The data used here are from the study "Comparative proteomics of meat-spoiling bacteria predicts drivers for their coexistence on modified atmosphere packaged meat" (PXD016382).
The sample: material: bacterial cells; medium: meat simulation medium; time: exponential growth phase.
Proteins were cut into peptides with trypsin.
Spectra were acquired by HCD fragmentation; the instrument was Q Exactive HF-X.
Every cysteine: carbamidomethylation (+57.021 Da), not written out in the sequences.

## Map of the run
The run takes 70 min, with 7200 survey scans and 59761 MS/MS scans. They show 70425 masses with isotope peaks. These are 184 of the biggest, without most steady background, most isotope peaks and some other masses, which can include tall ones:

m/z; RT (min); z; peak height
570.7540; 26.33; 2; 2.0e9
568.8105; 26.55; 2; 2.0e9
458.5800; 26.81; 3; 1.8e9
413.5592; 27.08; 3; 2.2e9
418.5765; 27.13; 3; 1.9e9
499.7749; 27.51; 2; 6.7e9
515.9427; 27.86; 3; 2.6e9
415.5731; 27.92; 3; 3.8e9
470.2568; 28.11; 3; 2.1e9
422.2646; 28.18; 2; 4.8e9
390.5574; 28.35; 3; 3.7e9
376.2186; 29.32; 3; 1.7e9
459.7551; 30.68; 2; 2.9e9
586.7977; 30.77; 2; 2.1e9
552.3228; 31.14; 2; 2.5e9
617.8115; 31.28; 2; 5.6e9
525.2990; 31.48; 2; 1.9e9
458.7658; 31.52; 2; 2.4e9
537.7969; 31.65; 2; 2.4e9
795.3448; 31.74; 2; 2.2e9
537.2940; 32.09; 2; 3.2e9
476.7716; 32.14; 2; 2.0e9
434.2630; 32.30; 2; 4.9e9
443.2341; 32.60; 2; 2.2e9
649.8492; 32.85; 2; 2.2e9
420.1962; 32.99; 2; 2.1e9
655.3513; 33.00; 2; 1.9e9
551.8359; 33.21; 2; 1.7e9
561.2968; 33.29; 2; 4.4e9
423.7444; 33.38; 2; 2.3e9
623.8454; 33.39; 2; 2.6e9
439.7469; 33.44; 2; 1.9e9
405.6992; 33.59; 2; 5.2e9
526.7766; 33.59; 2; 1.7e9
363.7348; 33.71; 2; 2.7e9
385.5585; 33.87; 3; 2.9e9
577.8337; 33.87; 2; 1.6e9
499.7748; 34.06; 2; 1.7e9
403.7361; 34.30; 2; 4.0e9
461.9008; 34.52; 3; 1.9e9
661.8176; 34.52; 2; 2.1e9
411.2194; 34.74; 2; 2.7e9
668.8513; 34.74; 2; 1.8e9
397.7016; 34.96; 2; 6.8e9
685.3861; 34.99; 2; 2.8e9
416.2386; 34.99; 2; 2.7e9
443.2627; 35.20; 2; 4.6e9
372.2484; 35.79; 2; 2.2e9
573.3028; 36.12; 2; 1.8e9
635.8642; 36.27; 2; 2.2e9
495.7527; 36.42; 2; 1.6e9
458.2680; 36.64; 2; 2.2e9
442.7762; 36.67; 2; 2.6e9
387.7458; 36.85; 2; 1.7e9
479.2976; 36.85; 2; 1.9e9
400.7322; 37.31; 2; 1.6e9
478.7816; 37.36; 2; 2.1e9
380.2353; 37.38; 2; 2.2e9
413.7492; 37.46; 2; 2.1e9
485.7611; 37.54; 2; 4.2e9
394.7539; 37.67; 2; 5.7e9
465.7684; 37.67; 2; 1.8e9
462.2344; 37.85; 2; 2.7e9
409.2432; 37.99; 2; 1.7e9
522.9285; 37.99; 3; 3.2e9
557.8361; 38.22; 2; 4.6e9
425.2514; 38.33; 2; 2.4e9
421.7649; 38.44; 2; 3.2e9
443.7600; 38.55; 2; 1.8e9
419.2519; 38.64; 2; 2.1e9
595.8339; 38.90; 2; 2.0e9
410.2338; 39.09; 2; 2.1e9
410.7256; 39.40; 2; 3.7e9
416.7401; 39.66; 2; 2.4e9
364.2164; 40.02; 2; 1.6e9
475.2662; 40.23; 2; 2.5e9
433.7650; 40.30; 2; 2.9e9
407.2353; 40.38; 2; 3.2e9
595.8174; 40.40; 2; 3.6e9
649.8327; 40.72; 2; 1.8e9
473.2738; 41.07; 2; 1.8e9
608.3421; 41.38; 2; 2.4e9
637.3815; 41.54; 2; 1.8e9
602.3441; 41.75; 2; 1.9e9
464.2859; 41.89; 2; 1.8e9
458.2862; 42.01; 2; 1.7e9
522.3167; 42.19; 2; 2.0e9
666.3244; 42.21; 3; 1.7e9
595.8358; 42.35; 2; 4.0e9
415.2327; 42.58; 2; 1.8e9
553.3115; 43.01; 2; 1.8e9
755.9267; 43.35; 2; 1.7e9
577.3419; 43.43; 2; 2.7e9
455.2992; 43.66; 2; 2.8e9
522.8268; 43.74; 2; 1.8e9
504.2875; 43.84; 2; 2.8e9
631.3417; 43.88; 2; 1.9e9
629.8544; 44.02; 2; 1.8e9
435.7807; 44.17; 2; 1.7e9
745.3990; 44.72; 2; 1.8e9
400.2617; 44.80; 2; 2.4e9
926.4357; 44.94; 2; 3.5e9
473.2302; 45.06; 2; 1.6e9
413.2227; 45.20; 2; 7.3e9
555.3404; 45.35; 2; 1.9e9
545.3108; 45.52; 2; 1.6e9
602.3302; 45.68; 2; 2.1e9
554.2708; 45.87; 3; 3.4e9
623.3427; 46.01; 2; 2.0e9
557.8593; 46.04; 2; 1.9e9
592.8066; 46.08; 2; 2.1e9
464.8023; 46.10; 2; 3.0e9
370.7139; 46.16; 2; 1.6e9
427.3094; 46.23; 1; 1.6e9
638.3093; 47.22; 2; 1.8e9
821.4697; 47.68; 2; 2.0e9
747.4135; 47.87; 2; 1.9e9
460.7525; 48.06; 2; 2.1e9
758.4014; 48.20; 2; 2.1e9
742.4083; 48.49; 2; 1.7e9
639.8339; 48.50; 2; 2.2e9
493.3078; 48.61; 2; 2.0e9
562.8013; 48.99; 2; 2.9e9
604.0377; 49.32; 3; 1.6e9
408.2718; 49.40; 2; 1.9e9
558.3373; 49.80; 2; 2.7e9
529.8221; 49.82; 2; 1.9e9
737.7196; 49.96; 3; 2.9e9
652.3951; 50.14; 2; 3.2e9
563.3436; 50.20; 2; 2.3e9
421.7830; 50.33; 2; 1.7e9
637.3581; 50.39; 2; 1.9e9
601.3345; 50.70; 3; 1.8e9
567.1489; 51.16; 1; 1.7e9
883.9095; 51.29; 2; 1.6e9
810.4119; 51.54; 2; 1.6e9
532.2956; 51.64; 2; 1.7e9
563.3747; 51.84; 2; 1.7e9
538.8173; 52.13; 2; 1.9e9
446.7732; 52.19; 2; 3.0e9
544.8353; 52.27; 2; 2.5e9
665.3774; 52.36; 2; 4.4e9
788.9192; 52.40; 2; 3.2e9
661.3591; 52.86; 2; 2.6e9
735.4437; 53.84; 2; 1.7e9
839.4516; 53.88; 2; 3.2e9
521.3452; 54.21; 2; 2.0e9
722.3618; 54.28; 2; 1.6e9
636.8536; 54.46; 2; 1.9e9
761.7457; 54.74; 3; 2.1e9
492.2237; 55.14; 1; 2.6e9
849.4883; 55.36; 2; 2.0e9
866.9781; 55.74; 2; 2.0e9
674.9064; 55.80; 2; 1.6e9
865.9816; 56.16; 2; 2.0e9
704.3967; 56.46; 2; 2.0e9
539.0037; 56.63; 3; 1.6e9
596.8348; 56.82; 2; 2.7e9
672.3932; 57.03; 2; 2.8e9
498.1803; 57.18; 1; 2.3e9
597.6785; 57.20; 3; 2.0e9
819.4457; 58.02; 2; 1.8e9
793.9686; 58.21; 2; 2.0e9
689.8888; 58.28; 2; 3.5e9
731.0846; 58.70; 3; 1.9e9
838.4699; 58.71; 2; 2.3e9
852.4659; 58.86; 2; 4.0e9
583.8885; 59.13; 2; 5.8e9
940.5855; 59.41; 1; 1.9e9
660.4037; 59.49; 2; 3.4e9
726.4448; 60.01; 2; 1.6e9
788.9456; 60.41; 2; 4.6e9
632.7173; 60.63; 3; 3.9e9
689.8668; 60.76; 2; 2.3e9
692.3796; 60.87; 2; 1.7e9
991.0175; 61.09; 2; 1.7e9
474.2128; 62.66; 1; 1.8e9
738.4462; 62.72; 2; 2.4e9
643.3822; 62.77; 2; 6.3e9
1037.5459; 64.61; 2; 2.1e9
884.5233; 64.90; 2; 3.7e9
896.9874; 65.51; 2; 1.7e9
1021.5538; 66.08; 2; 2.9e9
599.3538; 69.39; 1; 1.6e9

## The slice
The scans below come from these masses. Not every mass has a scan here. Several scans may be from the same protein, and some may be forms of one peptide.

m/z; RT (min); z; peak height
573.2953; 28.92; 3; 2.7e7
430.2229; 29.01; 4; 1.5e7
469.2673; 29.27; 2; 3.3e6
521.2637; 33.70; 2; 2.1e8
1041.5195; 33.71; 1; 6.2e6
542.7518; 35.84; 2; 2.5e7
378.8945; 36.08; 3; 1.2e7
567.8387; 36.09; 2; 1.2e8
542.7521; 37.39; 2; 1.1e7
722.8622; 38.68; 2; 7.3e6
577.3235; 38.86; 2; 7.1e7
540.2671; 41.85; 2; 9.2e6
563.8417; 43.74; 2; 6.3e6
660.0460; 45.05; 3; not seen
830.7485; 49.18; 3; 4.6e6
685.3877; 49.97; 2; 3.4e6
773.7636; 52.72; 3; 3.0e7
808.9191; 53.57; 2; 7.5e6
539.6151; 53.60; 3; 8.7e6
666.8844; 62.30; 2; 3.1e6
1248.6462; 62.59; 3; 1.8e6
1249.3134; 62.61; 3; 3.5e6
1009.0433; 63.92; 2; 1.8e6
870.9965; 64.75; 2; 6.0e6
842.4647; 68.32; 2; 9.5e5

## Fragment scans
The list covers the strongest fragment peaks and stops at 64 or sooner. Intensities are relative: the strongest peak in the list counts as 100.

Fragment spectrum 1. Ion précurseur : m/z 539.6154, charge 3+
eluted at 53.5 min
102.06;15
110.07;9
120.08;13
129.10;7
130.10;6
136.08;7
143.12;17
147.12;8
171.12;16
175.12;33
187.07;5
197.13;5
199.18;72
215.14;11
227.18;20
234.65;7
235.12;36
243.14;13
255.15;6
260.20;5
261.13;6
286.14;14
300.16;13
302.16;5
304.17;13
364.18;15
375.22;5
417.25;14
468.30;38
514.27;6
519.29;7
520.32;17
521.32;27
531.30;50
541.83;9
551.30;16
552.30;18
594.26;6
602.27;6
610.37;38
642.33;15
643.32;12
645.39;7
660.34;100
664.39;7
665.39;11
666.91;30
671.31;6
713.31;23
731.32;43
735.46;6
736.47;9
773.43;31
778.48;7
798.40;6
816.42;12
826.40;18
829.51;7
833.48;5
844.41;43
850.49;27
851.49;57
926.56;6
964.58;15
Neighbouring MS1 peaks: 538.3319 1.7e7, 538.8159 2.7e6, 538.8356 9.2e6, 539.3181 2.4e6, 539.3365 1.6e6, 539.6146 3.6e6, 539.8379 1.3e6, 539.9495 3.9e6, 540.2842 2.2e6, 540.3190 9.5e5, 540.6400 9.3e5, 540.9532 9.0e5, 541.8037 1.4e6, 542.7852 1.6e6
Ion assignments:
m/z 175.12: y1 +R
m/z 304.17: y2 +E
m/z 417.25: y3 +L
m/z 531.30: y4 +N
m/z 660.34: y5 +E
m/z 773.43: y6 +I
m/z 235.12: b2 +HP
m/z 731.32: b6
m/z 844.41: b7 +L
m/z 514.27: y4-17
m/z 642.33: y5-18
m/z 643.32: y5-17
m/z 364.18: b3-18
m/z 713.31: b6-18
m/z 826.40: b7-18
m/z 816.42: a7
m/z 187.07: internal GE
m/z 199.18: internal LI-28
m/z 215.14: internal EL-28
m/z 227.18: internal LI
m/z 243.14: internal EL
m/z 300.16: internal GEL
m/z 594.26: internal PFYGE
m/z 102.06: E immonium
m/z 110.07: H immonium
m/z 120.08: F immonium
m/z 136.08: Y immonium
Call: HPFYGELIENLER
P(correct): 99%
Protein: LacI family transcriptional regulator (CNY62_08270, A0A1D2K5J4)

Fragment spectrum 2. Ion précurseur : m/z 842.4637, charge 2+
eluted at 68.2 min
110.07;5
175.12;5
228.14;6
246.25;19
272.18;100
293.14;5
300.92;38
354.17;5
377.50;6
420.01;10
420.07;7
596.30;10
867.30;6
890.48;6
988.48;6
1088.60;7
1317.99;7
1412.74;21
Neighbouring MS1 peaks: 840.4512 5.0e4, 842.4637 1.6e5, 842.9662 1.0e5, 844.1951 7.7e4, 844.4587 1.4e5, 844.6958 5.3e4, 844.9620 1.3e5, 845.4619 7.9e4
Ion assignments:
m/z 175.12: y1 +R
m/z 272.18: y2 +P
m/z 890.48: y7
m/z 1088.60: y9 +VV
m/z 354.17: b3 +Q(-nh3)EL
m/z 596.30: b5 +IE
m/z 1412.74: b12
Call: Q(-nh3)ELIEVVDFLKDPR
P(correct): 35%
Alternative assignments: other (prob. 65%)
Protein: ATP-dependent zinc metalloprotease FtsH (ftsH, A0A1D2KGM4), if the peptide is right

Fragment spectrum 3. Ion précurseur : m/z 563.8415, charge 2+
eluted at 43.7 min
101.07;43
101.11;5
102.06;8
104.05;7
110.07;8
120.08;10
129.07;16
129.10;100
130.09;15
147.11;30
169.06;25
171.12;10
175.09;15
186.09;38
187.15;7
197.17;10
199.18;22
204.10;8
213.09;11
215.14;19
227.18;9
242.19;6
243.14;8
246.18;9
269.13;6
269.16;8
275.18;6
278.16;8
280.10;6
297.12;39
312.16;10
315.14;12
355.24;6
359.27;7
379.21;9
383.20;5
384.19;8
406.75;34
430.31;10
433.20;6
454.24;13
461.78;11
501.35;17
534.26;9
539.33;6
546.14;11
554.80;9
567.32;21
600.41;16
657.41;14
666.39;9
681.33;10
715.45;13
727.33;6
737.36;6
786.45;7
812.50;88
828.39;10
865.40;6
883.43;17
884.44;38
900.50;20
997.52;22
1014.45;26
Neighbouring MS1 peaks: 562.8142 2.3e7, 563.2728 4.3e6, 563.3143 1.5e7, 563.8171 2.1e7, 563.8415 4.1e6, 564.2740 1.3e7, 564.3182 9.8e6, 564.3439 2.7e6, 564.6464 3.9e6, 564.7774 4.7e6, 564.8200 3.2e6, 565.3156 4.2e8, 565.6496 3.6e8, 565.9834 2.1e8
Ion assignments:
m/z 657.41: y7
m/z 786.45: y8 +E
m/z 900.50: y9 +N
m/z 227.18: b2 +LL
m/z 199.18: a2
Call: LLNEGALVAAR
P(correct): 40%
Alternative assignments: other (prob. 60%)
Protein: ATP-dependent zinc metalloprotease FtsH (ftsH, A0A1D2KGM4), if the peptide is right

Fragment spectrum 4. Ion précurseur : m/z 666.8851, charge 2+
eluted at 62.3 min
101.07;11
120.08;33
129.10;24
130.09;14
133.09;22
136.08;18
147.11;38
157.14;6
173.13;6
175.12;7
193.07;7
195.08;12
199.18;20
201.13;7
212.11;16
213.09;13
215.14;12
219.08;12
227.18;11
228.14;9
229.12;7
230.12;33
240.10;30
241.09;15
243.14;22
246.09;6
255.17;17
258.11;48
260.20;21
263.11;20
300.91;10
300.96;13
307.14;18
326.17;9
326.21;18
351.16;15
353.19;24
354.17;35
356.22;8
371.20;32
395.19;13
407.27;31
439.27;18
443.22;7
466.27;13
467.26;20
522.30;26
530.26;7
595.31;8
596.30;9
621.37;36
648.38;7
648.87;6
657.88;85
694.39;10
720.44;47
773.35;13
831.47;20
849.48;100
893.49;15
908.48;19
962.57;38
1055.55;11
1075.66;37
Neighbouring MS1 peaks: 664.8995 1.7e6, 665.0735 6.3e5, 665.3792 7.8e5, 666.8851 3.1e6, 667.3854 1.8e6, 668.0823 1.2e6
Ion assignments:
m/z 147.11: y1 +K
m/z 260.20: y2 +L
m/z 407.27: y3 +F
m/z 522.30: y4 +D
m/z 621.37: y5 +V
m/z 720.44: y6 +V
m/z 849.48: y7 +E
m/z 962.57: y8 +I
m/z 1075.66: y9 +L
m/z 258.11: b2 +QE
m/z 371.20: b3 +L
m/z 129.10: y1-18
m/z 130.09: y1-17
m/z 831.47: y7-18
m/z 240.10: b2-18
m/z 241.09: b2-17
m/z 353.19: b3-18
m/z 354.17: b3-17
m/z 466.27: b4-18
m/z 467.26: b4-17
m/z 595.31: b5-18
m/z 596.30: b5-17
m/z 694.39: b6-18
m/z 908.48: b8-18
m/z 1055.55: b9-18
m/z 101.07: a1
m/z 230.12: a2
m/z 657.88: parent-18^2+
m/z 199.18: internal LI-28
m/z 201.13: internal EV-28
m/z 215.14: internal EL-28
m/z 227.18: internal LI
m/z 229.12: internal EV
m/z 243.14: internal EL
m/z 356.22: internal ELI
m/z 443.22: internal EVVD
m/z 120.08: F immonium
Call: QELIEVVDFLK
P(correct): 99%
Protein: ATP-dependent zinc metalloprotease FtsH (ftsH, A0A1D2KGM4)

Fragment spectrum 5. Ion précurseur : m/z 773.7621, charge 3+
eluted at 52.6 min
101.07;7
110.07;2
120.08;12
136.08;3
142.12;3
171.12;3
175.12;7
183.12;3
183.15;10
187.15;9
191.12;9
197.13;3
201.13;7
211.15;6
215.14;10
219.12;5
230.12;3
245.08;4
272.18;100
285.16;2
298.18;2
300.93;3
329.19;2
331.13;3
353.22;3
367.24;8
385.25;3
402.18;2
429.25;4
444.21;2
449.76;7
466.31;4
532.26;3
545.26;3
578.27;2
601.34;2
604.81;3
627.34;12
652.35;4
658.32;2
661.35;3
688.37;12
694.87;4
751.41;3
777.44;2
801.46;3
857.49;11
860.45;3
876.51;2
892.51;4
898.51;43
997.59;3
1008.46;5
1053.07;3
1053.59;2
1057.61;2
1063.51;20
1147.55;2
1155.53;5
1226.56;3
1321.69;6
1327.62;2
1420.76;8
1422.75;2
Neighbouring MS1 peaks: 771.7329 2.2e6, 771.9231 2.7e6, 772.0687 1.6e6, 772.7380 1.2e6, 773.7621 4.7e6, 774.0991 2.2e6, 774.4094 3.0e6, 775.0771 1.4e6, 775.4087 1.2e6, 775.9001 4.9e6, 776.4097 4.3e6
Ion assignments: none
Call: no reliable match

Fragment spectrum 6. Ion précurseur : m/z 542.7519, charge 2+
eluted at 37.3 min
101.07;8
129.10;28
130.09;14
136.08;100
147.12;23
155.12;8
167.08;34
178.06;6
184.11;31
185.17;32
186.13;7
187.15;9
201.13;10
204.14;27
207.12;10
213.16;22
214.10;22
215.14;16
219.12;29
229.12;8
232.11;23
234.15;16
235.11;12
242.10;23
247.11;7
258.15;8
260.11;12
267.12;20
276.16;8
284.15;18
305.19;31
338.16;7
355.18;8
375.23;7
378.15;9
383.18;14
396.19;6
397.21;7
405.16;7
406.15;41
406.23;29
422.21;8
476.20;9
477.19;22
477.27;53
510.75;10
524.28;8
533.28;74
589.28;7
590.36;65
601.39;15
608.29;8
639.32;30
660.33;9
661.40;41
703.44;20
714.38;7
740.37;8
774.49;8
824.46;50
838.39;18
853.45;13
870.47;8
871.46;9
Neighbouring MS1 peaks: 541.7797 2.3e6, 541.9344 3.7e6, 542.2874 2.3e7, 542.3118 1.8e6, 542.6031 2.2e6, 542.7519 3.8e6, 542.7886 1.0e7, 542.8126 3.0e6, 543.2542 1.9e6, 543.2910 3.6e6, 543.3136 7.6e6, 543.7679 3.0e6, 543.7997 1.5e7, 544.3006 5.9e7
Ion assignments:
m/z 147.12: y1 +K
m/z 234.15: y2 +S
m/z 422.21: y4 +GM
m/z 608.29: y5 +W
m/z 838.39: y7 +TE
m/z 247.11: b2 +M(ox)V
m/z 129.10: y1-18
m/z 130.09: y1-17
m/z 219.12: a2
m/z 510.75: parent-64^2+
Call: M(ox)VTEWGMSK
P(correct): 90%
Protein: ATP-dependent zinc metalloprotease FtsH (ftsH, A0A1D2KGM4)
Further peaks fit a co-eluting peptide: QMYALATTGK (2+), giving y2 204.14, b2 260.11, y3 305.19, y4 406.23, y5 477.27, y6 590.36, y7 661.40, y8 824.46

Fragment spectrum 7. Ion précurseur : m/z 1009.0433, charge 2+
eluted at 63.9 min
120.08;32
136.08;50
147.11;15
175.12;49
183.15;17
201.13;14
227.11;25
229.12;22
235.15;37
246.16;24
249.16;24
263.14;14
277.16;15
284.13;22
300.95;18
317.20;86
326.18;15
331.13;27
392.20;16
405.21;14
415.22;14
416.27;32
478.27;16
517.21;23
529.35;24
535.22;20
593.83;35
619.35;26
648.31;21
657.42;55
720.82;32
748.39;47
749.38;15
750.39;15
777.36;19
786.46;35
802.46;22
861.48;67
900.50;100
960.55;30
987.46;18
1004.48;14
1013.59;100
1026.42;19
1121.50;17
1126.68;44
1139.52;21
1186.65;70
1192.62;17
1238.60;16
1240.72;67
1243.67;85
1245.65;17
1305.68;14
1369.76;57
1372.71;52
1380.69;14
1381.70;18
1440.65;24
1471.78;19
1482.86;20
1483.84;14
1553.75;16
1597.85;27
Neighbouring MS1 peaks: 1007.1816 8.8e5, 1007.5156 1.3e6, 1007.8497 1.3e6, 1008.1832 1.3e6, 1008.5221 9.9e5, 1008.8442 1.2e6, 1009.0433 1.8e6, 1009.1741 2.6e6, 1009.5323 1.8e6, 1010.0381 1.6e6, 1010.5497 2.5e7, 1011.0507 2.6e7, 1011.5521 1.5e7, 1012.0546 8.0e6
Ion assignments:
m/z 175.12: y1 +R
m/z 246.16: y2 +A
m/z 317.20: y3 +A
m/z 416.27: y4 +V
m/z 529.35: y5 +L
m/z 657.42: y7 +GA
m/z 786.46: y8 +E
m/z 900.50: y9 +N
m/z 1013.59: y10 +L
m/z 1126.68: y11 +L
m/z 1240.72: y12 +N
m/z 1369.76: y13 +E
m/z 1482.86: y14 +L
m/z 535.22: b6
m/z 648.31: b7 +L
m/z 777.36: b8 +E
m/z 1004.48: b10 +NL
m/z 517.21: b6-18
m/z 987.46: b10-17
m/z 331.13: internal SGAD
m/z 120.08: F immonium
Call: GFSGADLENLLNEGALVAAR
P(correct): 99%
Protein: ATP-dependent zinc metalloprotease FtsH (ftsH, A0A1D2KGM4)

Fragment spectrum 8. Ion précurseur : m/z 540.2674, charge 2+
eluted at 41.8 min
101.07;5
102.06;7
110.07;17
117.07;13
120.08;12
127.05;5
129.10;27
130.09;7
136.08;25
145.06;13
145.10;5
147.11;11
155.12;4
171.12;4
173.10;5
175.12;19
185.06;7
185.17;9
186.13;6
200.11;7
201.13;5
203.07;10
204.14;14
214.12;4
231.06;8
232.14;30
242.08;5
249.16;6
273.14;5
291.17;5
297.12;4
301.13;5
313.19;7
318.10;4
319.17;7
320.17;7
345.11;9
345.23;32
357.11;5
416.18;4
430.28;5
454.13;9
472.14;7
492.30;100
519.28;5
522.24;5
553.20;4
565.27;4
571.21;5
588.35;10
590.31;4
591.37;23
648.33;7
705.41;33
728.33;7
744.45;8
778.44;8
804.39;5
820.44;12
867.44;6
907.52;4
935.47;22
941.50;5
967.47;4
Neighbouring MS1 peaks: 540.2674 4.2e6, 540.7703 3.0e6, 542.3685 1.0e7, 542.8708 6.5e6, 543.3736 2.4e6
Ion assignments:
m/z 175.12: y1 +R
m/z 232.14: y2 +G
m/z 345.23: y3 +L
m/z 492.30: y4 +F
m/z 591.37: y5 +V
m/z 705.41: y6 +N
m/z 820.44: y7 +D
m/z 935.47: y8 +N(deam)
m/z 145.06: b2 +GS
m/z 127.05: b2-18
m/z 242.08: b3-18
m/z 357.11: b4-18
m/z 472.14: b5-17
m/z 571.21: b6-17
m/z 117.07: a2
m/z 171.12: internal LG
m/z 185.06: internal SN(deam)-18
m/z 186.13: internal NV-28
m/z 203.07: internal SN(deam)
m/z 214.12: internal NV
m/z 231.06: internal N(deam)D
m/z 318.10: internal SN(deam)D
m/z 345.11: internal N(deam)DN
m/z 120.08: F immonium
Call: GSN(deam)DNVFLGR
P(correct): 99%
Protein: ATP-dependent zinc metalloprotease FtsH (ftsH, A0A1D2KGM4)

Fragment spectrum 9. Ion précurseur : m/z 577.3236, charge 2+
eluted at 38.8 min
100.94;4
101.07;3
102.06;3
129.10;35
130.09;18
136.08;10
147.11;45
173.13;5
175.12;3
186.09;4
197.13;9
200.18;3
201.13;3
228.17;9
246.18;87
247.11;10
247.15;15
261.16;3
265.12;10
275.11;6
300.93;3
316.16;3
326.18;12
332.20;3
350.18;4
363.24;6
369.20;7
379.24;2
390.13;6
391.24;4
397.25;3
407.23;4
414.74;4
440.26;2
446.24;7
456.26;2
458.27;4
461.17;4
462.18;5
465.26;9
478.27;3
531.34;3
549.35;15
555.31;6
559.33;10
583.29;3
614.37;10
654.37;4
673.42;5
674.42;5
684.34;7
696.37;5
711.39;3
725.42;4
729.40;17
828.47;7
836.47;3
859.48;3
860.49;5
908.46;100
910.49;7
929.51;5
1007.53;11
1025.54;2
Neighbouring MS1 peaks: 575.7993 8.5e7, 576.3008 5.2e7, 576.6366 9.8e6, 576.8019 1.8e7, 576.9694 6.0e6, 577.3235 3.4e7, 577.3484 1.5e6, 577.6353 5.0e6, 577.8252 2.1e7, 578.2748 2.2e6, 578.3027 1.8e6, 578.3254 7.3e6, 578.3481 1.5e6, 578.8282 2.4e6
Ion assignments:
m/z 147.11: y1 +K
m/z 246.18: y2 +V
m/z 458.27: y4 +PD
m/z 614.37: y5 +R
m/z 729.40: y6 +D
m/z 828.47: y7 +V
m/z 414.74: y7^2+
m/z 929.51: y8 +T
m/z 465.26: y8^2+
m/z 326.18: b3 +(pyro)-QIT
m/z 696.37: b6 +VDR
m/z 908.46: b8 +PD
m/z 1007.53: b9 +V
m/z 129.10: y1-18
m/z 130.09: y1-17
m/z 228.17: y2-18
m/z 440.26: y4-18
m/z 711.39: y6-18
m/z 456.26: y8-18^2+
m/z 407.23: b4-18
m/z 197.13: a2
m/z 173.13: internal TV-28
m/z 201.13: internal TV
m/z 316.16: internal TVD
m/z 369.20: internal DRP
m/z 101.07: Q immonium
Call: (pyro)-QITVDRPDVK
P(correct): 99%
Protein: ATP-dependent zinc metalloprotease FtsH (ftsH, A0A1D2KGM4)

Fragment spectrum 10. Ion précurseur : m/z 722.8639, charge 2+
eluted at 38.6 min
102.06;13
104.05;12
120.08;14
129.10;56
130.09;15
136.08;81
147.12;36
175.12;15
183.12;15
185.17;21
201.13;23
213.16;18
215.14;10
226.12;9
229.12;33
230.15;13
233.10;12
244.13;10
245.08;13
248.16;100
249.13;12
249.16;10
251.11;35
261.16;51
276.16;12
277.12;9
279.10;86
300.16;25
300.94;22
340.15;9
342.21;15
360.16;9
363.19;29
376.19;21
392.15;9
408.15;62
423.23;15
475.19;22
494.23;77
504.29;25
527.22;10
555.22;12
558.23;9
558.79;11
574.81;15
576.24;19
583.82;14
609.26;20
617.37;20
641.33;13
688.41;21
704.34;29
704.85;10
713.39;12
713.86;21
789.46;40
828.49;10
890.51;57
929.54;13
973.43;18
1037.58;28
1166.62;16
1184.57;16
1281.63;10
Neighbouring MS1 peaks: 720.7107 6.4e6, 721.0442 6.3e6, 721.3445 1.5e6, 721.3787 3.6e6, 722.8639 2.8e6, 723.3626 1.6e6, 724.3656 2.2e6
Ion assignments:
m/z 147.12: y1 +K
m/z 261.16: y2 +N
m/z 376.19: y3 +D
m/z 504.29: y4 +K
m/z 617.37: y5 +L
m/z 688.41: y6 +A
m/z 789.46: y7 +T
m/z 890.51: y8 +T
m/z 1037.58: y9 +F
m/z 1166.62: y10 +E
m/z 583.82: y10^2+
m/z 1281.63: y11 +D
m/z 641.33: y11^2+
m/z 279.10: b2 +YD
m/z 408.15: b3 +E
m/z 555.22: b4 +F
m/z 1184.57: b10
m/z 129.10: y1-18
m/z 130.09: y1-17
m/z 244.13: y2-17
m/z 574.81: y10-18^2+
m/z 251.11: a2
m/z 527.22: a4
m/z 713.86: parent-18^2+
m/z 245.08: internal DE
m/z 249.13: internal FT
m/z 277.12: internal EF
m/z 392.15: internal DEF
m/z 102.06: E immonium
m/z 120.08: F immonium
m/z 136.08: Y immonium
Call: YDEFTTALKDNK
P(correct): 99%
Protein: ATP-dependent zinc metalloprotease FtsH (ftsH, A0A1D2KGM4)

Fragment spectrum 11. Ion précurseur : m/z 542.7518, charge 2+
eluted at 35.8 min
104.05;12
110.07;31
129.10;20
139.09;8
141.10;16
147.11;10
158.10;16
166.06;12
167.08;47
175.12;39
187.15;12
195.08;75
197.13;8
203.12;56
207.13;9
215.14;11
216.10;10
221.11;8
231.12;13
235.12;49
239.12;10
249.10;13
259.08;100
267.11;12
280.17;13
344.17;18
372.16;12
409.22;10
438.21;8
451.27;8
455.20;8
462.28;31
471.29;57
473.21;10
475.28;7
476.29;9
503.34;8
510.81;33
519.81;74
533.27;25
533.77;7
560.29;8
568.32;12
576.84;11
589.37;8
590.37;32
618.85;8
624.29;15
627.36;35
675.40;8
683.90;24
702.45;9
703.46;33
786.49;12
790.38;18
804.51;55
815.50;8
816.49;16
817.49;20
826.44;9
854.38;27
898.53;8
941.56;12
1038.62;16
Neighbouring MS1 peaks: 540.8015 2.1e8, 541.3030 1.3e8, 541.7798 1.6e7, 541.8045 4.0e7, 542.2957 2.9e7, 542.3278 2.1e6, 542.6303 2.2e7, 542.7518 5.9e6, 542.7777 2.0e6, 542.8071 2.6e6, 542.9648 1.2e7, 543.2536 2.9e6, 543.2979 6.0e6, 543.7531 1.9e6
Ion assignments:
m/z 147.11: y1 +K
m/z 438.21: y4 +GM(ox)S
m/z 624.29: y5 +W
m/z 854.38: y7 +TE
m/z 203.12: a2
m/z 104.05: M immonium
Call: MVTEWGM(ox)SK
P(correct): 90%
Protein: ATP-dependent zinc metalloprotease FtsH (ftsH, A0A1D2KGM4)

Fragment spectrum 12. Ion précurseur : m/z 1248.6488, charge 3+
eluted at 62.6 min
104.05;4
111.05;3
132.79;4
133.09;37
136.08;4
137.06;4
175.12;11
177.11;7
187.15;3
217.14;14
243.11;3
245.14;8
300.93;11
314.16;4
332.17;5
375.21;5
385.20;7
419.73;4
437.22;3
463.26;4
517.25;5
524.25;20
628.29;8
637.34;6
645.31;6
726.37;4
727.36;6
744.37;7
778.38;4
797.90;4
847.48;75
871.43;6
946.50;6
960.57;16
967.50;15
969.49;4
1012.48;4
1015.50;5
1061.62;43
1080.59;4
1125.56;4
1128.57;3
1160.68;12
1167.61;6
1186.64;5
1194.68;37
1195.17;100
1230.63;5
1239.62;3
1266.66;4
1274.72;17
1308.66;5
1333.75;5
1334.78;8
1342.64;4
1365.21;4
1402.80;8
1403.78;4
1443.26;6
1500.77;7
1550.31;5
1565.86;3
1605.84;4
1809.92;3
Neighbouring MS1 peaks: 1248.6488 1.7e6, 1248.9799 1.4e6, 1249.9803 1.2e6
Ion assignments:
m/z 175.12: y1 +R
m/z 437.22: y3 +FD
m/z 524.25: y4 +S
m/z 637.34: y5 +I
m/z 847.48: y7 +PI
m/z 960.57: y8 +L
m/z 1061.62: y9 +T
m/z 1160.68: y10 +V
m/z 1274.72: y11 +N
m/z 1402.80: y12 +Q
m/z 1565.86: y13 +Y
m/z 1809.92: y15 +DE
m/z 1308.66: y23^2+
m/z 1365.21: y24^2+ +I
m/z 1443.26: y26^2+ +GV
m/z 1500.77: y27^2+ +D
m/z 1550.31: y28^2+ +V
m/z 245.14: b2 +ML
m/z 332.17: b3 +S
m/z 517.25: b5 +AN
m/z 645.31: b6 +Q
m/z 744.37: b7 +V
m/z 1015.50: b10 +DGV
m/z 1128.57: b11 +I
m/z 797.90: b16^2+
m/z 1605.84: y29-17^2+
m/z 314.16: b3-18
m/z 385.20: b4-18
m/z 628.29: b6-17
m/z 726.37: b7-18
m/z 727.36: b7-17
m/z 1239.62: b13-17
m/z 217.14: a2
m/z 243.11: internal NQ
m/z 104.05: M immonium
m/z 136.08: Y immonium
Call: MLSANQVDGVIAGSHNLNIDEYQNVTLPIISFDR
P(correct): 99%
Protein: LacI family transcriptional regulator (CNY62_08270, A0A1D2K5J4)

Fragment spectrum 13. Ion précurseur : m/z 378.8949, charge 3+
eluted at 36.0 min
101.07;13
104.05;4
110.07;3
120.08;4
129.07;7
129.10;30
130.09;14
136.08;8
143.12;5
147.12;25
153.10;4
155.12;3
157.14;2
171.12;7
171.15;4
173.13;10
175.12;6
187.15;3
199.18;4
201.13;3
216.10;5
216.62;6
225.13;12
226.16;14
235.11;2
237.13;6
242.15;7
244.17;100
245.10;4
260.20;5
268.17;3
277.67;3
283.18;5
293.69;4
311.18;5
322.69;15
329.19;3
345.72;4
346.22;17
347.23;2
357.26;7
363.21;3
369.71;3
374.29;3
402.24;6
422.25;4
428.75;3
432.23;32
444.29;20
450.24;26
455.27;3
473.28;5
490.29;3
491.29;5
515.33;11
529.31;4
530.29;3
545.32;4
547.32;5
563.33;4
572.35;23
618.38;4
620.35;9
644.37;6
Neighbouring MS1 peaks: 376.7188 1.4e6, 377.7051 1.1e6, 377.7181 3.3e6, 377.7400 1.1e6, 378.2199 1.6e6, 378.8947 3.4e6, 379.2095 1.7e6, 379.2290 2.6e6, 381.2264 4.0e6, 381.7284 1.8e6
Ion assignments:
m/z 147.12: y1 +K
m/z 244.17: y2 +P
m/z 357.26: y3 +I
m/z 444.29: y4 +S
m/z 515.33: y5 +A
m/z 572.35: y6 +G
m/z 363.21: b3 +KYA
m/z 450.24: b4 +S
m/z 563.33: b5 +L
m/z 620.35: b6 +G
m/z 129.10: y1-18
m/z 130.09: y1-17
m/z 226.16: y2-18
m/z 277.67: y6-18^2+
m/z 432.23: b4-18
m/z 216.62: b4-18^2+
m/z 545.32: b5-18
m/z 422.25: a4
m/z 101.07: internal GA-28
m/z 129.07: internal GA
m/z 143.12: internal LG-28
m/z 171.12: internal LG
m/z 173.13: internal SL-28
m/z 201.13: internal SL
m/z 216.10: internal GAS
m/z 235.11: internal YA
m/z 242.15: internal LGA
m/z 329.19: internal ASLG
m/z 136.08: Y immonium
Call: KYASLGASIPK
P(correct): 99%
Protein: ATP-dependent zinc metalloprotease FtsH (ftsH, A0A1D2KGM4)

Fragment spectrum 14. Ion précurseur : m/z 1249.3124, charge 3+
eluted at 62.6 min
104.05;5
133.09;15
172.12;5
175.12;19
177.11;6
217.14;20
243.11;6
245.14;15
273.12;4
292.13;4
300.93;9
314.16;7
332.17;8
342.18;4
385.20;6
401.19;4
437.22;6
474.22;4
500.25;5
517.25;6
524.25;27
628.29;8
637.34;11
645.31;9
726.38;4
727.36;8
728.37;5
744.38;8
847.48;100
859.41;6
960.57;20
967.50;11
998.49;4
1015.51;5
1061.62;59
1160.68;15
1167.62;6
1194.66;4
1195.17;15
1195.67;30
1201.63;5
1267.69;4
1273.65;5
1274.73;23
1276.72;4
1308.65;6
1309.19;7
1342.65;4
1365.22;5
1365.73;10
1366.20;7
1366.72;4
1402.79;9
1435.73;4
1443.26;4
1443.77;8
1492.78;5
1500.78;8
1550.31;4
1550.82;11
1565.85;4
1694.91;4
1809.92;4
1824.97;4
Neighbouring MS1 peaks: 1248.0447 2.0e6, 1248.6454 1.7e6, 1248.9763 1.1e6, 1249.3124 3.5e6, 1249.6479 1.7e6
Ion assignments:
m/z 175.12: y1 +R
m/z 437.22: y3 +FD
m/z 524.25: y4 +S
m/z 637.34: y5 +I
m/z 847.48: y7 +PI
m/z 960.57: y8 +L
m/z 1061.62: y9 +T
m/z 1160.68: y10 +V
m/z 1274.73: y11 +N
m/z 1402.79: y12 +Q
m/z 1565.85: y13 +Y
m/z 1694.91: y14 +E
m/z 1809.92: y15 +D
m/z 1201.63: y20^2+
m/z 1273.65: y22^2+ +GS
m/z 1443.77: y26^2+
m/z 1550.82: y28^2+ +VD
m/z 245.14: b2 +ML
m/z 332.17: b3 +S
m/z 517.25: b5 +AN
m/z 645.31: b6 +Q
m/z 744.38: b7 +V
m/z 859.41: b8 +D
m/z 1015.51: b10 +GV
m/z 1342.65: b25^2+
m/z 273.12: y2-17
m/z 314.16: b3-18
m/z 385.20: b4-18
m/z 628.29: b6-17
m/z 726.38: b7-18
m/z 727.36: b7-17
m/z 998.49: b10-17
m/z 217.14: a2
m/z 243.11: internal NQ
m/z 292.13: internal YQ
m/z 342.18: internal NQV
m/z 104.05: M immonium
Call: MLSANQVDGVIAGSHN(deam)LNIDEYQNVTLPIISFDR as its M+1 isotope
P(correct): 40%
Alternative assignments: MLSANQVDGVIAGSHNLN(deam)IDEYQNVTLPIISFDR as its M+1 isotope (prob. 35%); MLSANQVDGVIAGSHNLNIDEYQNVTLPIISFDR as its M+2 isotope (prob. 15%)
A deamidated peptide is hard to tell from a heavier isotope of the unmodified one.
Protein: LacI family transcriptional regulator (CNY62_08270, A0A1D2K5J4)

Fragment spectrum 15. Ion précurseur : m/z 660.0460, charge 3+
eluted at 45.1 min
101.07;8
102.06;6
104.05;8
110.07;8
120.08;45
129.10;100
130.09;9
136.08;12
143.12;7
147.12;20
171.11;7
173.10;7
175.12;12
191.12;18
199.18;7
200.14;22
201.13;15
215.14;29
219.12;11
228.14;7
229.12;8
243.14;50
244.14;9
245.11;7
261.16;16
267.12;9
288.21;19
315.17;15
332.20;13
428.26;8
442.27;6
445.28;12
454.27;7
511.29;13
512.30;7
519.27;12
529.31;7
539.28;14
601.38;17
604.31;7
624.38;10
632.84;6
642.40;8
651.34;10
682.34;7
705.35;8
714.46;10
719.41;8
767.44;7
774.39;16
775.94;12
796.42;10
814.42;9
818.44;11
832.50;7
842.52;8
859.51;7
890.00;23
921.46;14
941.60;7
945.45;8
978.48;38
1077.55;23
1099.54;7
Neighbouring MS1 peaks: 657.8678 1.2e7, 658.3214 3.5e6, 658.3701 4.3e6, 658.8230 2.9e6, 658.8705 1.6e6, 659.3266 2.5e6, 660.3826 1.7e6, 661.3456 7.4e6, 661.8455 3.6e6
Ion assignments:
m/z 147.12: y1 +K
m/z 261.16: y2 +N
m/z 332.20: y3 +A
m/z 445.28: y4 +I
m/z 601.38: y6 +GV
m/z 714.46: y7 +L
m/z 842.52: y8 +Q
m/z 941.60: y9 +V
m/z 719.41: y13^2+
m/z 775.94: y14^2+ +L
m/z 890.00: y16^2+ +DI
m/z 200.14: b2 +AK
m/z 315.17: b3 +D
m/z 428.26: b4 +I
m/z 642.40: b6 +LT
m/z 519.27: b9^2+ +EHE
m/z 632.84: b11^2+ +VQ
m/z 767.44: b14^2+ +LGV
m/z 129.10: y1-18
m/z 130.09: y1-17
m/z 624.38: b6-18
m/z 101.07: Q immonium
m/z 102.06: E immonium
m/z 110.07: H immonium
Call: AKDILTEHEVQLGVIANK
P(correct): 99%
Protein: ATP-dependent zinc metalloprotease FtsH (ftsH, A0A1D2KGM4)
Further peaks fit a co-eluting peptide: LEVGFNQEDIR (2+), giving y1 175.12, b2 243.14, y2 288.21, y6 774.39, y7 921.46, y8 978.48, y9 1077.55

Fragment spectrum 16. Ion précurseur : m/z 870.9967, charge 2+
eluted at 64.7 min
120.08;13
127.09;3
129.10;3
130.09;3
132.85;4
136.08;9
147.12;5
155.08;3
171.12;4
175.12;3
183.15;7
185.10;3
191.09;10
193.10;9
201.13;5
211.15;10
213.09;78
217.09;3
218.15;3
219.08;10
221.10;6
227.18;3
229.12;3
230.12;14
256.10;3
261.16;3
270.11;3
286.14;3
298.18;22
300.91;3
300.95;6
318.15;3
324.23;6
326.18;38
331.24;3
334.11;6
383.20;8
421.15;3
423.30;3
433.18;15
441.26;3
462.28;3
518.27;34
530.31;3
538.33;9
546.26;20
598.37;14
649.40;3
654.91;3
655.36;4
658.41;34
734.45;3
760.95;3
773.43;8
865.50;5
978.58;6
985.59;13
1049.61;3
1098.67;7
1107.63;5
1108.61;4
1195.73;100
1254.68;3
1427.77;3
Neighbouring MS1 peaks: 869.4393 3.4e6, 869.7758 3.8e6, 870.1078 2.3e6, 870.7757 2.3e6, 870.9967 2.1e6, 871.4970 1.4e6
Ion assignments:
m/z 147.12: y1 +K
m/z 218.15: y2 +A
m/z 331.24: y3 +I
m/z 462.28: y4 +M
m/z 658.41: y6 +PV
m/z 773.43: y7 +D
m/z 985.59: y9 +IV
m/z 1098.67: y10 +L
m/z 1195.73: y11 +P
m/z 598.37: y11^2+
m/z 654.91: y12^2+ +I
m/z 760.95: y14^2+ +PD
m/z 221.10: b2 +GY
m/z 318.15: b3 +P
m/z 433.18: b4 +D
m/z 546.26: b5 +I
m/z 129.10: y1-18
m/z 130.09: y1-17
m/z 201.13: y2-17
m/z 193.10: a2
m/z 518.27: a5
m/z 183.15: internal IP-28
m/z 185.10: internal PD-28
m/z 211.15: internal IP
m/z 213.09: internal PD
m/z 227.18: internal LI
m/z 229.12: internal DI
m/z 324.23: internal IPL
m/z 326.18: internal PDI
m/z 423.30: internal PLIV
m/z 441.26: internal PVMI
m/z 538.33: internal PLIVD
m/z 649.40: internal PDIPLI
m/z 136.08: Y immonium
Call: GYPDIPLIVDPVMIAK
P(correct): 99%
Protein: Hydroxymethylpyrimidine/phosphomethylpyrimidine kinase (thiD, A0A2X0RQJ5)

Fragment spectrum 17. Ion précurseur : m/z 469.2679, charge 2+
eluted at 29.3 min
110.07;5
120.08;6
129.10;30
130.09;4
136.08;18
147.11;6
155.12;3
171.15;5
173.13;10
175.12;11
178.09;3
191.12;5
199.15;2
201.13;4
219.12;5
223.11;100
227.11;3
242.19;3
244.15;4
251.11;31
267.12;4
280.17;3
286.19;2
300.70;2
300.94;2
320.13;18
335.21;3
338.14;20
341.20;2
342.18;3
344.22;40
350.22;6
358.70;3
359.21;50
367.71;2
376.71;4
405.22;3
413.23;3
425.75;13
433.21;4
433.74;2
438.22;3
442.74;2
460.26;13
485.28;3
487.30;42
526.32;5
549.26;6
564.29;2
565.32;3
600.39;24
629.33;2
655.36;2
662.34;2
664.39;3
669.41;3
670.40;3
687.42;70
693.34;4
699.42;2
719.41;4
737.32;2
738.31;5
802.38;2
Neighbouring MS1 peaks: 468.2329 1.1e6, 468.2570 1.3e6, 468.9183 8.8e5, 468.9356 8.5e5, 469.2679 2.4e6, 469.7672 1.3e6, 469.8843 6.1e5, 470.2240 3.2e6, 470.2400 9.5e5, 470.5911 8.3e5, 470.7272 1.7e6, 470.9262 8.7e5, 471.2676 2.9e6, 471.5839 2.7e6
Ion assignments:
m/z 175.12: y1 +R
m/z 359.21: y3 +PS
m/z 487.30: y4 +K
m/z 244.15: y4^2+
m/z 600.39: y5 +I
m/z 300.70: y5^2+
m/z 687.42: y6 +S
m/z 344.22: y6^2+
m/z 425.75: y7^2+ +Y
m/z 251.11: b2 +SY
m/z 338.14: b3 +S
m/z 341.20: y3-18
m/z 342.18: y3-17
m/z 669.41: y6-18
m/z 670.40: y6-17
m/z 335.21: y6-18^2+
m/z 320.13: b3-18
m/z 433.21: b4-18
m/z 223.11: a2
m/z 460.26: parent-18^2+
m/z 173.13: internal SI-28
m/z 201.13: internal SI
m/z 242.19: internal IK
m/z 136.08: Y immonium
Call: SYSIKPSR
P(correct): 99%
Protein: ATP-dependent zinc metalloprotease FtsH (ftsH, A0A1D2KGM4)

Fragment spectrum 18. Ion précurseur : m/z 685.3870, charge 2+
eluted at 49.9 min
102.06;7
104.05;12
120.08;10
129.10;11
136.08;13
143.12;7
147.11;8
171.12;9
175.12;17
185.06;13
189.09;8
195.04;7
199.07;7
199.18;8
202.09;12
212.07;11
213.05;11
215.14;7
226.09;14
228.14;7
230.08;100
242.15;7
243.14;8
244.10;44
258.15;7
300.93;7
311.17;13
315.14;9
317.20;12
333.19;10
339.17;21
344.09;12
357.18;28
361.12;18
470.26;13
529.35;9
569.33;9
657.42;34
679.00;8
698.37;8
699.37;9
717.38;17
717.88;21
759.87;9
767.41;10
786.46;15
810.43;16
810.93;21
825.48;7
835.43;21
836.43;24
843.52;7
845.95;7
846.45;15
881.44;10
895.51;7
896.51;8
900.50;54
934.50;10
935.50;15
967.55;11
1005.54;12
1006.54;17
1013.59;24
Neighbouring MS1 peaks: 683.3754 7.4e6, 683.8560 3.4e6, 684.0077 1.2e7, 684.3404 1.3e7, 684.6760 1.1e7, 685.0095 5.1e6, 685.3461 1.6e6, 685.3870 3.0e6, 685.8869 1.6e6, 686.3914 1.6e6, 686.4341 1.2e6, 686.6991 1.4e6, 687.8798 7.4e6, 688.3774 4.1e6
Against scan 7, this peptide measures about 647.31 Da lighter. Recurring here: scan 7's y1, y3, y5, y7, y8, y9 and y10.
Ion assignments:
m/z 175.12: y1 +R
m/z 317.20: y3 +AA
m/z 529.35: y5 +LV
m/z 657.42: y7 +GA
m/z 786.46: y8 +E
m/z 900.50: y9 +N
m/z 1013.59: y10 +L
m/z 244.10: b2 +EN
m/z 357.18: b3 +L
m/z 226.09: b2-18
m/z 339.17: b3-18
m/z 102.06: a1
m/z 242.15: internal GAL
Call: ENLLNEGALVAAR
P(correct): 99%
Protein: ATP-dependent zinc metalloprotease FtsH (ftsH, A0A1D2KGM4)

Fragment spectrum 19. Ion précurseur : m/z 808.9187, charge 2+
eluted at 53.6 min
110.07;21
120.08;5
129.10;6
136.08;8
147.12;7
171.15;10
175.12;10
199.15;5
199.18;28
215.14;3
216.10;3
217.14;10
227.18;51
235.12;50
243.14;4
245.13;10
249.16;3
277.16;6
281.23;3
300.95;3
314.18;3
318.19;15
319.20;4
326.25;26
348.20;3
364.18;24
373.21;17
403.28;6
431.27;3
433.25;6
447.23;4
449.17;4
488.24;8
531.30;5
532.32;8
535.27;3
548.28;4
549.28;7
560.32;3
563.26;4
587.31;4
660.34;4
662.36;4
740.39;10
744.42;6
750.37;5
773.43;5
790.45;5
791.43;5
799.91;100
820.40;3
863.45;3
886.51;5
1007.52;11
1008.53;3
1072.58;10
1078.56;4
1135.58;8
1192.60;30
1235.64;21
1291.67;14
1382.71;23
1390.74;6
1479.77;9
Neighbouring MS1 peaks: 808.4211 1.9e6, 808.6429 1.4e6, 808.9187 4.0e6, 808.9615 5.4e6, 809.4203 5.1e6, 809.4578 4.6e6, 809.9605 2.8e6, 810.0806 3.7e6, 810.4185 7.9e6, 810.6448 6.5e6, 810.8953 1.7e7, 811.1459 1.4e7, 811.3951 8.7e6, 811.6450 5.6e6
Same neutral mass as scan 1, at another charge and at about the same time. The peaks in common include scan 1's b2, y1, y4, y5 and y6.
Ion assignments:
m/z 175.12: y1 +R
m/z 531.30: y4 +NLE
m/z 660.34: y5 +E
m/z 773.43: y6 +I
m/z 886.51: y7 +L
m/z 1072.58: y9 +GE
m/z 1235.64: y10 +Y
m/z 1382.71: y11 +F
m/z 1479.77: y12 +P
m/z 740.39: y12^2+
m/z 235.12: b2 +HP
m/z 364.18: b3-18
m/z 799.91: parent-18^2+
m/z 215.14: internal EL-28
m/z 217.14: internal PF-28
m/z 243.14: internal EL
m/z 245.13: internal PF
m/z 110.07: H immonium
m/z 120.08: F immonium
m/z 136.08: Y immonium
Call: HPFYGELIENLER
P(correct): 99%
Protein: LacI family transcriptional regulator (CNY62_08270, A0A1D2K5J4)
Further peaks fit a co-eluting peptide: LIVVGGAGSLYVDPEK (2+), giving y1 147.12, b2 227.18, b3 326.25, y3 373.21, y4 488.24, y5 587.31, y6 750.37, y9 1007.52, y10 1078.56, y11 1135.58, y12 1192.60, y13 1291.67, y14 1390.74

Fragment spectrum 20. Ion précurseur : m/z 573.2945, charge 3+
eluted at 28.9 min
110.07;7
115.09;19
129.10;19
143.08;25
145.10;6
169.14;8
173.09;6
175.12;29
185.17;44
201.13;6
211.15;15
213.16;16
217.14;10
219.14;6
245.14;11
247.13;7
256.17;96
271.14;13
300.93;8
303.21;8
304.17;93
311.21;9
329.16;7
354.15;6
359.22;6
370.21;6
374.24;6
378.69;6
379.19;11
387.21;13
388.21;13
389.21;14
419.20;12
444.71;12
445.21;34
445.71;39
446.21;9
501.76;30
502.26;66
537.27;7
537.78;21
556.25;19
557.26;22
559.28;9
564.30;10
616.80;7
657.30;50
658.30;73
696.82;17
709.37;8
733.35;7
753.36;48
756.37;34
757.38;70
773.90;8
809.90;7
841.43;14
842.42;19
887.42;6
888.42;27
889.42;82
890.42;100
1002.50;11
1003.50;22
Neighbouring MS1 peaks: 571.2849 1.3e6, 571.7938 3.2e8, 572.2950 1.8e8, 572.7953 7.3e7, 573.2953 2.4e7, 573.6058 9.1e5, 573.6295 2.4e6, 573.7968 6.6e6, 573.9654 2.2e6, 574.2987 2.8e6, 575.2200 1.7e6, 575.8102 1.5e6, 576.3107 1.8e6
Ion assignments:
m/z 175.12: y1 +R
m/z 304.17: y2 +E
m/z 616.80: y10^2+
m/z 696.82: y11^2+ +C
m/z 753.36: y12^2+ +L
m/z 809.90: y13^2+ +I
m/z 213.16: b2 +VI
m/z 185.17: a2
Call: VILCDSEKDPEKER
P(correct): 99%
Protein: LacI family transcriptional regulator (CNY62_08270, A0A1D2K5J4)
Further peaks fit a co-eluting peptide: AAIMVTHDER (2+), giving b2 143.08, b3 256.17, b4 387.21, y3 419.20, y4 556.25, y5 657.30, y6 756.37, y7 887.42

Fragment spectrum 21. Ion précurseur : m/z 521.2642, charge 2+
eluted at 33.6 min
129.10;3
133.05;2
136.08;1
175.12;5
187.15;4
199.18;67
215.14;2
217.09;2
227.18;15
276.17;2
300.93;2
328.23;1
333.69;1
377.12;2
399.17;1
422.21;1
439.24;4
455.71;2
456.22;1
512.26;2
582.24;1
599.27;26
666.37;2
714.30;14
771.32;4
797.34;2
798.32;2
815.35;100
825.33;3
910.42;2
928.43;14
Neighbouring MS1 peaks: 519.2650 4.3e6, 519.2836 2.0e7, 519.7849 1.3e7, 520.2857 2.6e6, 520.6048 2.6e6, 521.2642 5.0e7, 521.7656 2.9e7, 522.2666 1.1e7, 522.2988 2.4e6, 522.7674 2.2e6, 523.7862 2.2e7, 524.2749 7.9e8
Ion assignments:
m/z 175.12: y1 +R
m/z 276.17: y2 +T
m/z 439.24: y3 +Y
m/z 599.27: y4 +C
m/z 714.30: y5 +D
m/z 815.35: y6 +T
m/z 928.43: y7 +I
m/z 227.18: b2 +II
m/z 328.23: b3 +T
m/z 422.21: y3-17
m/z 582.24: y4-17
m/z 797.34: y6-18
m/z 798.32: y6-17
m/z 399.17: y6-18^2+
m/z 910.42: y7-18
m/z 455.71: y7-18^2+
m/z 199.18: a2
m/z 512.26: parent-18^2+
m/z 187.15: internal IT-28
m/z 215.14: internal IT
m/z 217.09: internal TD
m/z 377.12: internal TDC
m/z 133.05: C(cam) immonium
m/z 136.08: Y immonium
Call: IITDCYTR
P(correct): 99%
Protein: ATP-dependent zinc metalloprotease FtsH (ftsH, A0A1D2KGM4)

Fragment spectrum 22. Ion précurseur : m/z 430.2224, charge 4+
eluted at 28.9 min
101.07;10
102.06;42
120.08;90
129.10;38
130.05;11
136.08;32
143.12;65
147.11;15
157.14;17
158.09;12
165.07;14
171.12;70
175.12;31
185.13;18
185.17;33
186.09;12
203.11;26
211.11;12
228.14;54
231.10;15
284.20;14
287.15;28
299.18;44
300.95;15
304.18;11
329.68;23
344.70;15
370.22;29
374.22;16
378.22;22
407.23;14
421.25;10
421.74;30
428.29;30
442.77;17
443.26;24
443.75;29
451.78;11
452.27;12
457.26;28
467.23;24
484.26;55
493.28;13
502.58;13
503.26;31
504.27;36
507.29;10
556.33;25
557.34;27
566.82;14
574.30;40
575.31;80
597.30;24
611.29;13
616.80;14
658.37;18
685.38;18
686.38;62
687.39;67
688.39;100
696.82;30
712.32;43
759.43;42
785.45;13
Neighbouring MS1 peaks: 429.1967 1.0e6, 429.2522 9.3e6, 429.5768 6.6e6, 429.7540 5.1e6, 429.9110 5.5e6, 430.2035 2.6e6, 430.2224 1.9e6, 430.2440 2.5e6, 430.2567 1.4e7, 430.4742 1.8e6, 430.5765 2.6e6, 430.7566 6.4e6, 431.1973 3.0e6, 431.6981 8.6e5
The same neutral mass as scan 20, at another charge and at about the same time. Shared peaks include that scan's y1, y10^2+ and y11^2+.
Ion assignments:
m/z 175.12: y1 +R
m/z 329.68: y5^2+
m/z 616.80: y10^2+
m/z 696.82: y11^2+ +C
m/z 502.58: y12^3+ +L
m/z 158.09: y1-17
m/z 185.17: a2
m/z 102.06: E immonium
Call: VILCDSEKDPEKER
P(correct): 90%
Protein: LacI family transcriptional regulator (CNY62_08270, A0A1D2K5J4)
Further peaks fit a co-eluting peptide: VALAEAQR (2+), giving b2 171.12, b3 284.20, y3 374.22, y4 503.26, y5 574.30, y6 687.39

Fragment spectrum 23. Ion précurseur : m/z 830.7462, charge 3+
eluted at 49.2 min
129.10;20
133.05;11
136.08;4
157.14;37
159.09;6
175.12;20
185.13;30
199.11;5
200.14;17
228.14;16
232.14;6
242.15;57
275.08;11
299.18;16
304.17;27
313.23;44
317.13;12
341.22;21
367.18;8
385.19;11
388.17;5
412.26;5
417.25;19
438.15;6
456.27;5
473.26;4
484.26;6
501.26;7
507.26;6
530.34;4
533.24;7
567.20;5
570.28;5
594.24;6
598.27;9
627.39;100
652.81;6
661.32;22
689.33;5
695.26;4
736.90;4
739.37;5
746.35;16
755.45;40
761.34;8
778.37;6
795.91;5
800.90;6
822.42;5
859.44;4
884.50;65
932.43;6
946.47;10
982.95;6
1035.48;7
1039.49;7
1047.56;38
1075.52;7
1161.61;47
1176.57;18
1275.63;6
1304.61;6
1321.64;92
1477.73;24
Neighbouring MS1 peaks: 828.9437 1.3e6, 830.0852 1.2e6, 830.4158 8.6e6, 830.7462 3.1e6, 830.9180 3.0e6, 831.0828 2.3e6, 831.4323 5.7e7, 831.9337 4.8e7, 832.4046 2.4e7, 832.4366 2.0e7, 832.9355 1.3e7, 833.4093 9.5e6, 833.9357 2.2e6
Ion assignments:
m/z 932.43: y17^2+
m/z 982.95: y18^2+ +T
m/z 1039.49: y19^2+ +I
m/z 228.14: b2 +NI
m/z 299.18: b3 +A
m/z 412.26: b4 +I
m/z 129.10: y1-18
m/z 200.14: a2
m/z 136.08: Y immonium
Call: NIAIITGANDTASPSDYRFDGYK as its M+1 isotope
P(correct): 60%
Alternative assignments: other (prob. 40%)
Protein: LacI family transcriptional regulator (CNY62_08270, A0A1D2K5J4), if the peptide is right

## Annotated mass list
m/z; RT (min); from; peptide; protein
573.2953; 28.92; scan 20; VILCDSEKDPEKER; LacI family transcriptional regulator (A0A1D2K5J4)
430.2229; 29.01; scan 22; VILCDSEKDPEKER; LacI family transcriptional regulator (A0A1D2K5J4)
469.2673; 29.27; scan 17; SYSIKPSR; ftsH
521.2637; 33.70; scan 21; IITDCYTR; ftsH
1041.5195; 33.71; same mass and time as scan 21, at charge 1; IITDCYTR; ftsH
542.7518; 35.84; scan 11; MVTEWGM(ox)SK; ftsH
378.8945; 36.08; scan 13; KYASLGASIPK; ftsH
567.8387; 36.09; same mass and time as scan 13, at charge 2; KYASLGASIPK; ftsH
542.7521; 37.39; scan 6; M(ox)VTEWGMSK; ftsH
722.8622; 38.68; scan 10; YDEFTTALKDNK; ftsH
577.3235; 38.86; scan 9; (pyro)-QITVDRPDVK; ftsH
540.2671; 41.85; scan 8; GSN(deam)DNVFLGR; ftsH
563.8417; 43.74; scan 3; LLNEGALVAAR (only a guess); ftsH, if the peptide is right
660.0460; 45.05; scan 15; AKDILTEHEVQLGVIANK; ftsH
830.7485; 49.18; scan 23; NIAIITGANDTASPSDYRFDGYK as its M+1 isotope (uncertain); LacI family transcriptional regulator (A0A1D2K5J4), if the peptide is right
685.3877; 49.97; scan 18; ENLLNEGALVAAR; ftsH
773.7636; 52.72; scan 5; unassigned; -
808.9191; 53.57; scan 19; HPFYGELIENLER; LacI family transcriptional regulator (A0A1D2K5J4)
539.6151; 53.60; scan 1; HPFYGELIENLER; LacI family transcriptional regulator (A0A1D2K5J4)
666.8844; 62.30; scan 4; QELIEVVDFLK; ftsH
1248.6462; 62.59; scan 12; MLSANQVDGVIAGSHNLNIDEYQNVTLPIISFDR; LacI family transcriptional regulator (A0A1D2K5J4)
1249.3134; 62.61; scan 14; MLSANQVDGVIAGSHN(deam)LNIDEYQNVTLPIISFDR as its M+1 isotope (uncertain); LacI family transcriptional regulator (A0A1D2K5J4)
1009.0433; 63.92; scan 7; GFSGADLENLLNEGALVAAR; ftsH
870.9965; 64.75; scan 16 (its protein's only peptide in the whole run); GYPDIPLIVDPVMIAK; thiD (rests on one peptide)
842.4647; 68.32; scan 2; Q(-nh3)ELIEVVDFLKDPR (only a guess); ftsH, if the peptide is right

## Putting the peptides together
- Scans 1, 12, 14, 19, 20 and 22: 3 peptides of LacI family transcriptional regulator (CNY62_08270, A0A1D2K5J4). These scans cover residues 72-84, 93-106 and 111-144 of its 326 residues. Scan 23 may belong here too.
- Scans 4, 6, 7, 8, 9, 10, 11, 13, 15, 17, 18 and 21: 11 peptides of ATP-dependent zinc metalloprotease FtsH (ftsH, A0A1D2KGM4). These scans cover residues 37-48, 51-58, 182-192, 196-206, 336-345, 375-394, 521-529, 538-547 and 570-595 of its 676 residues. Scans 2 and 3 may belong here too.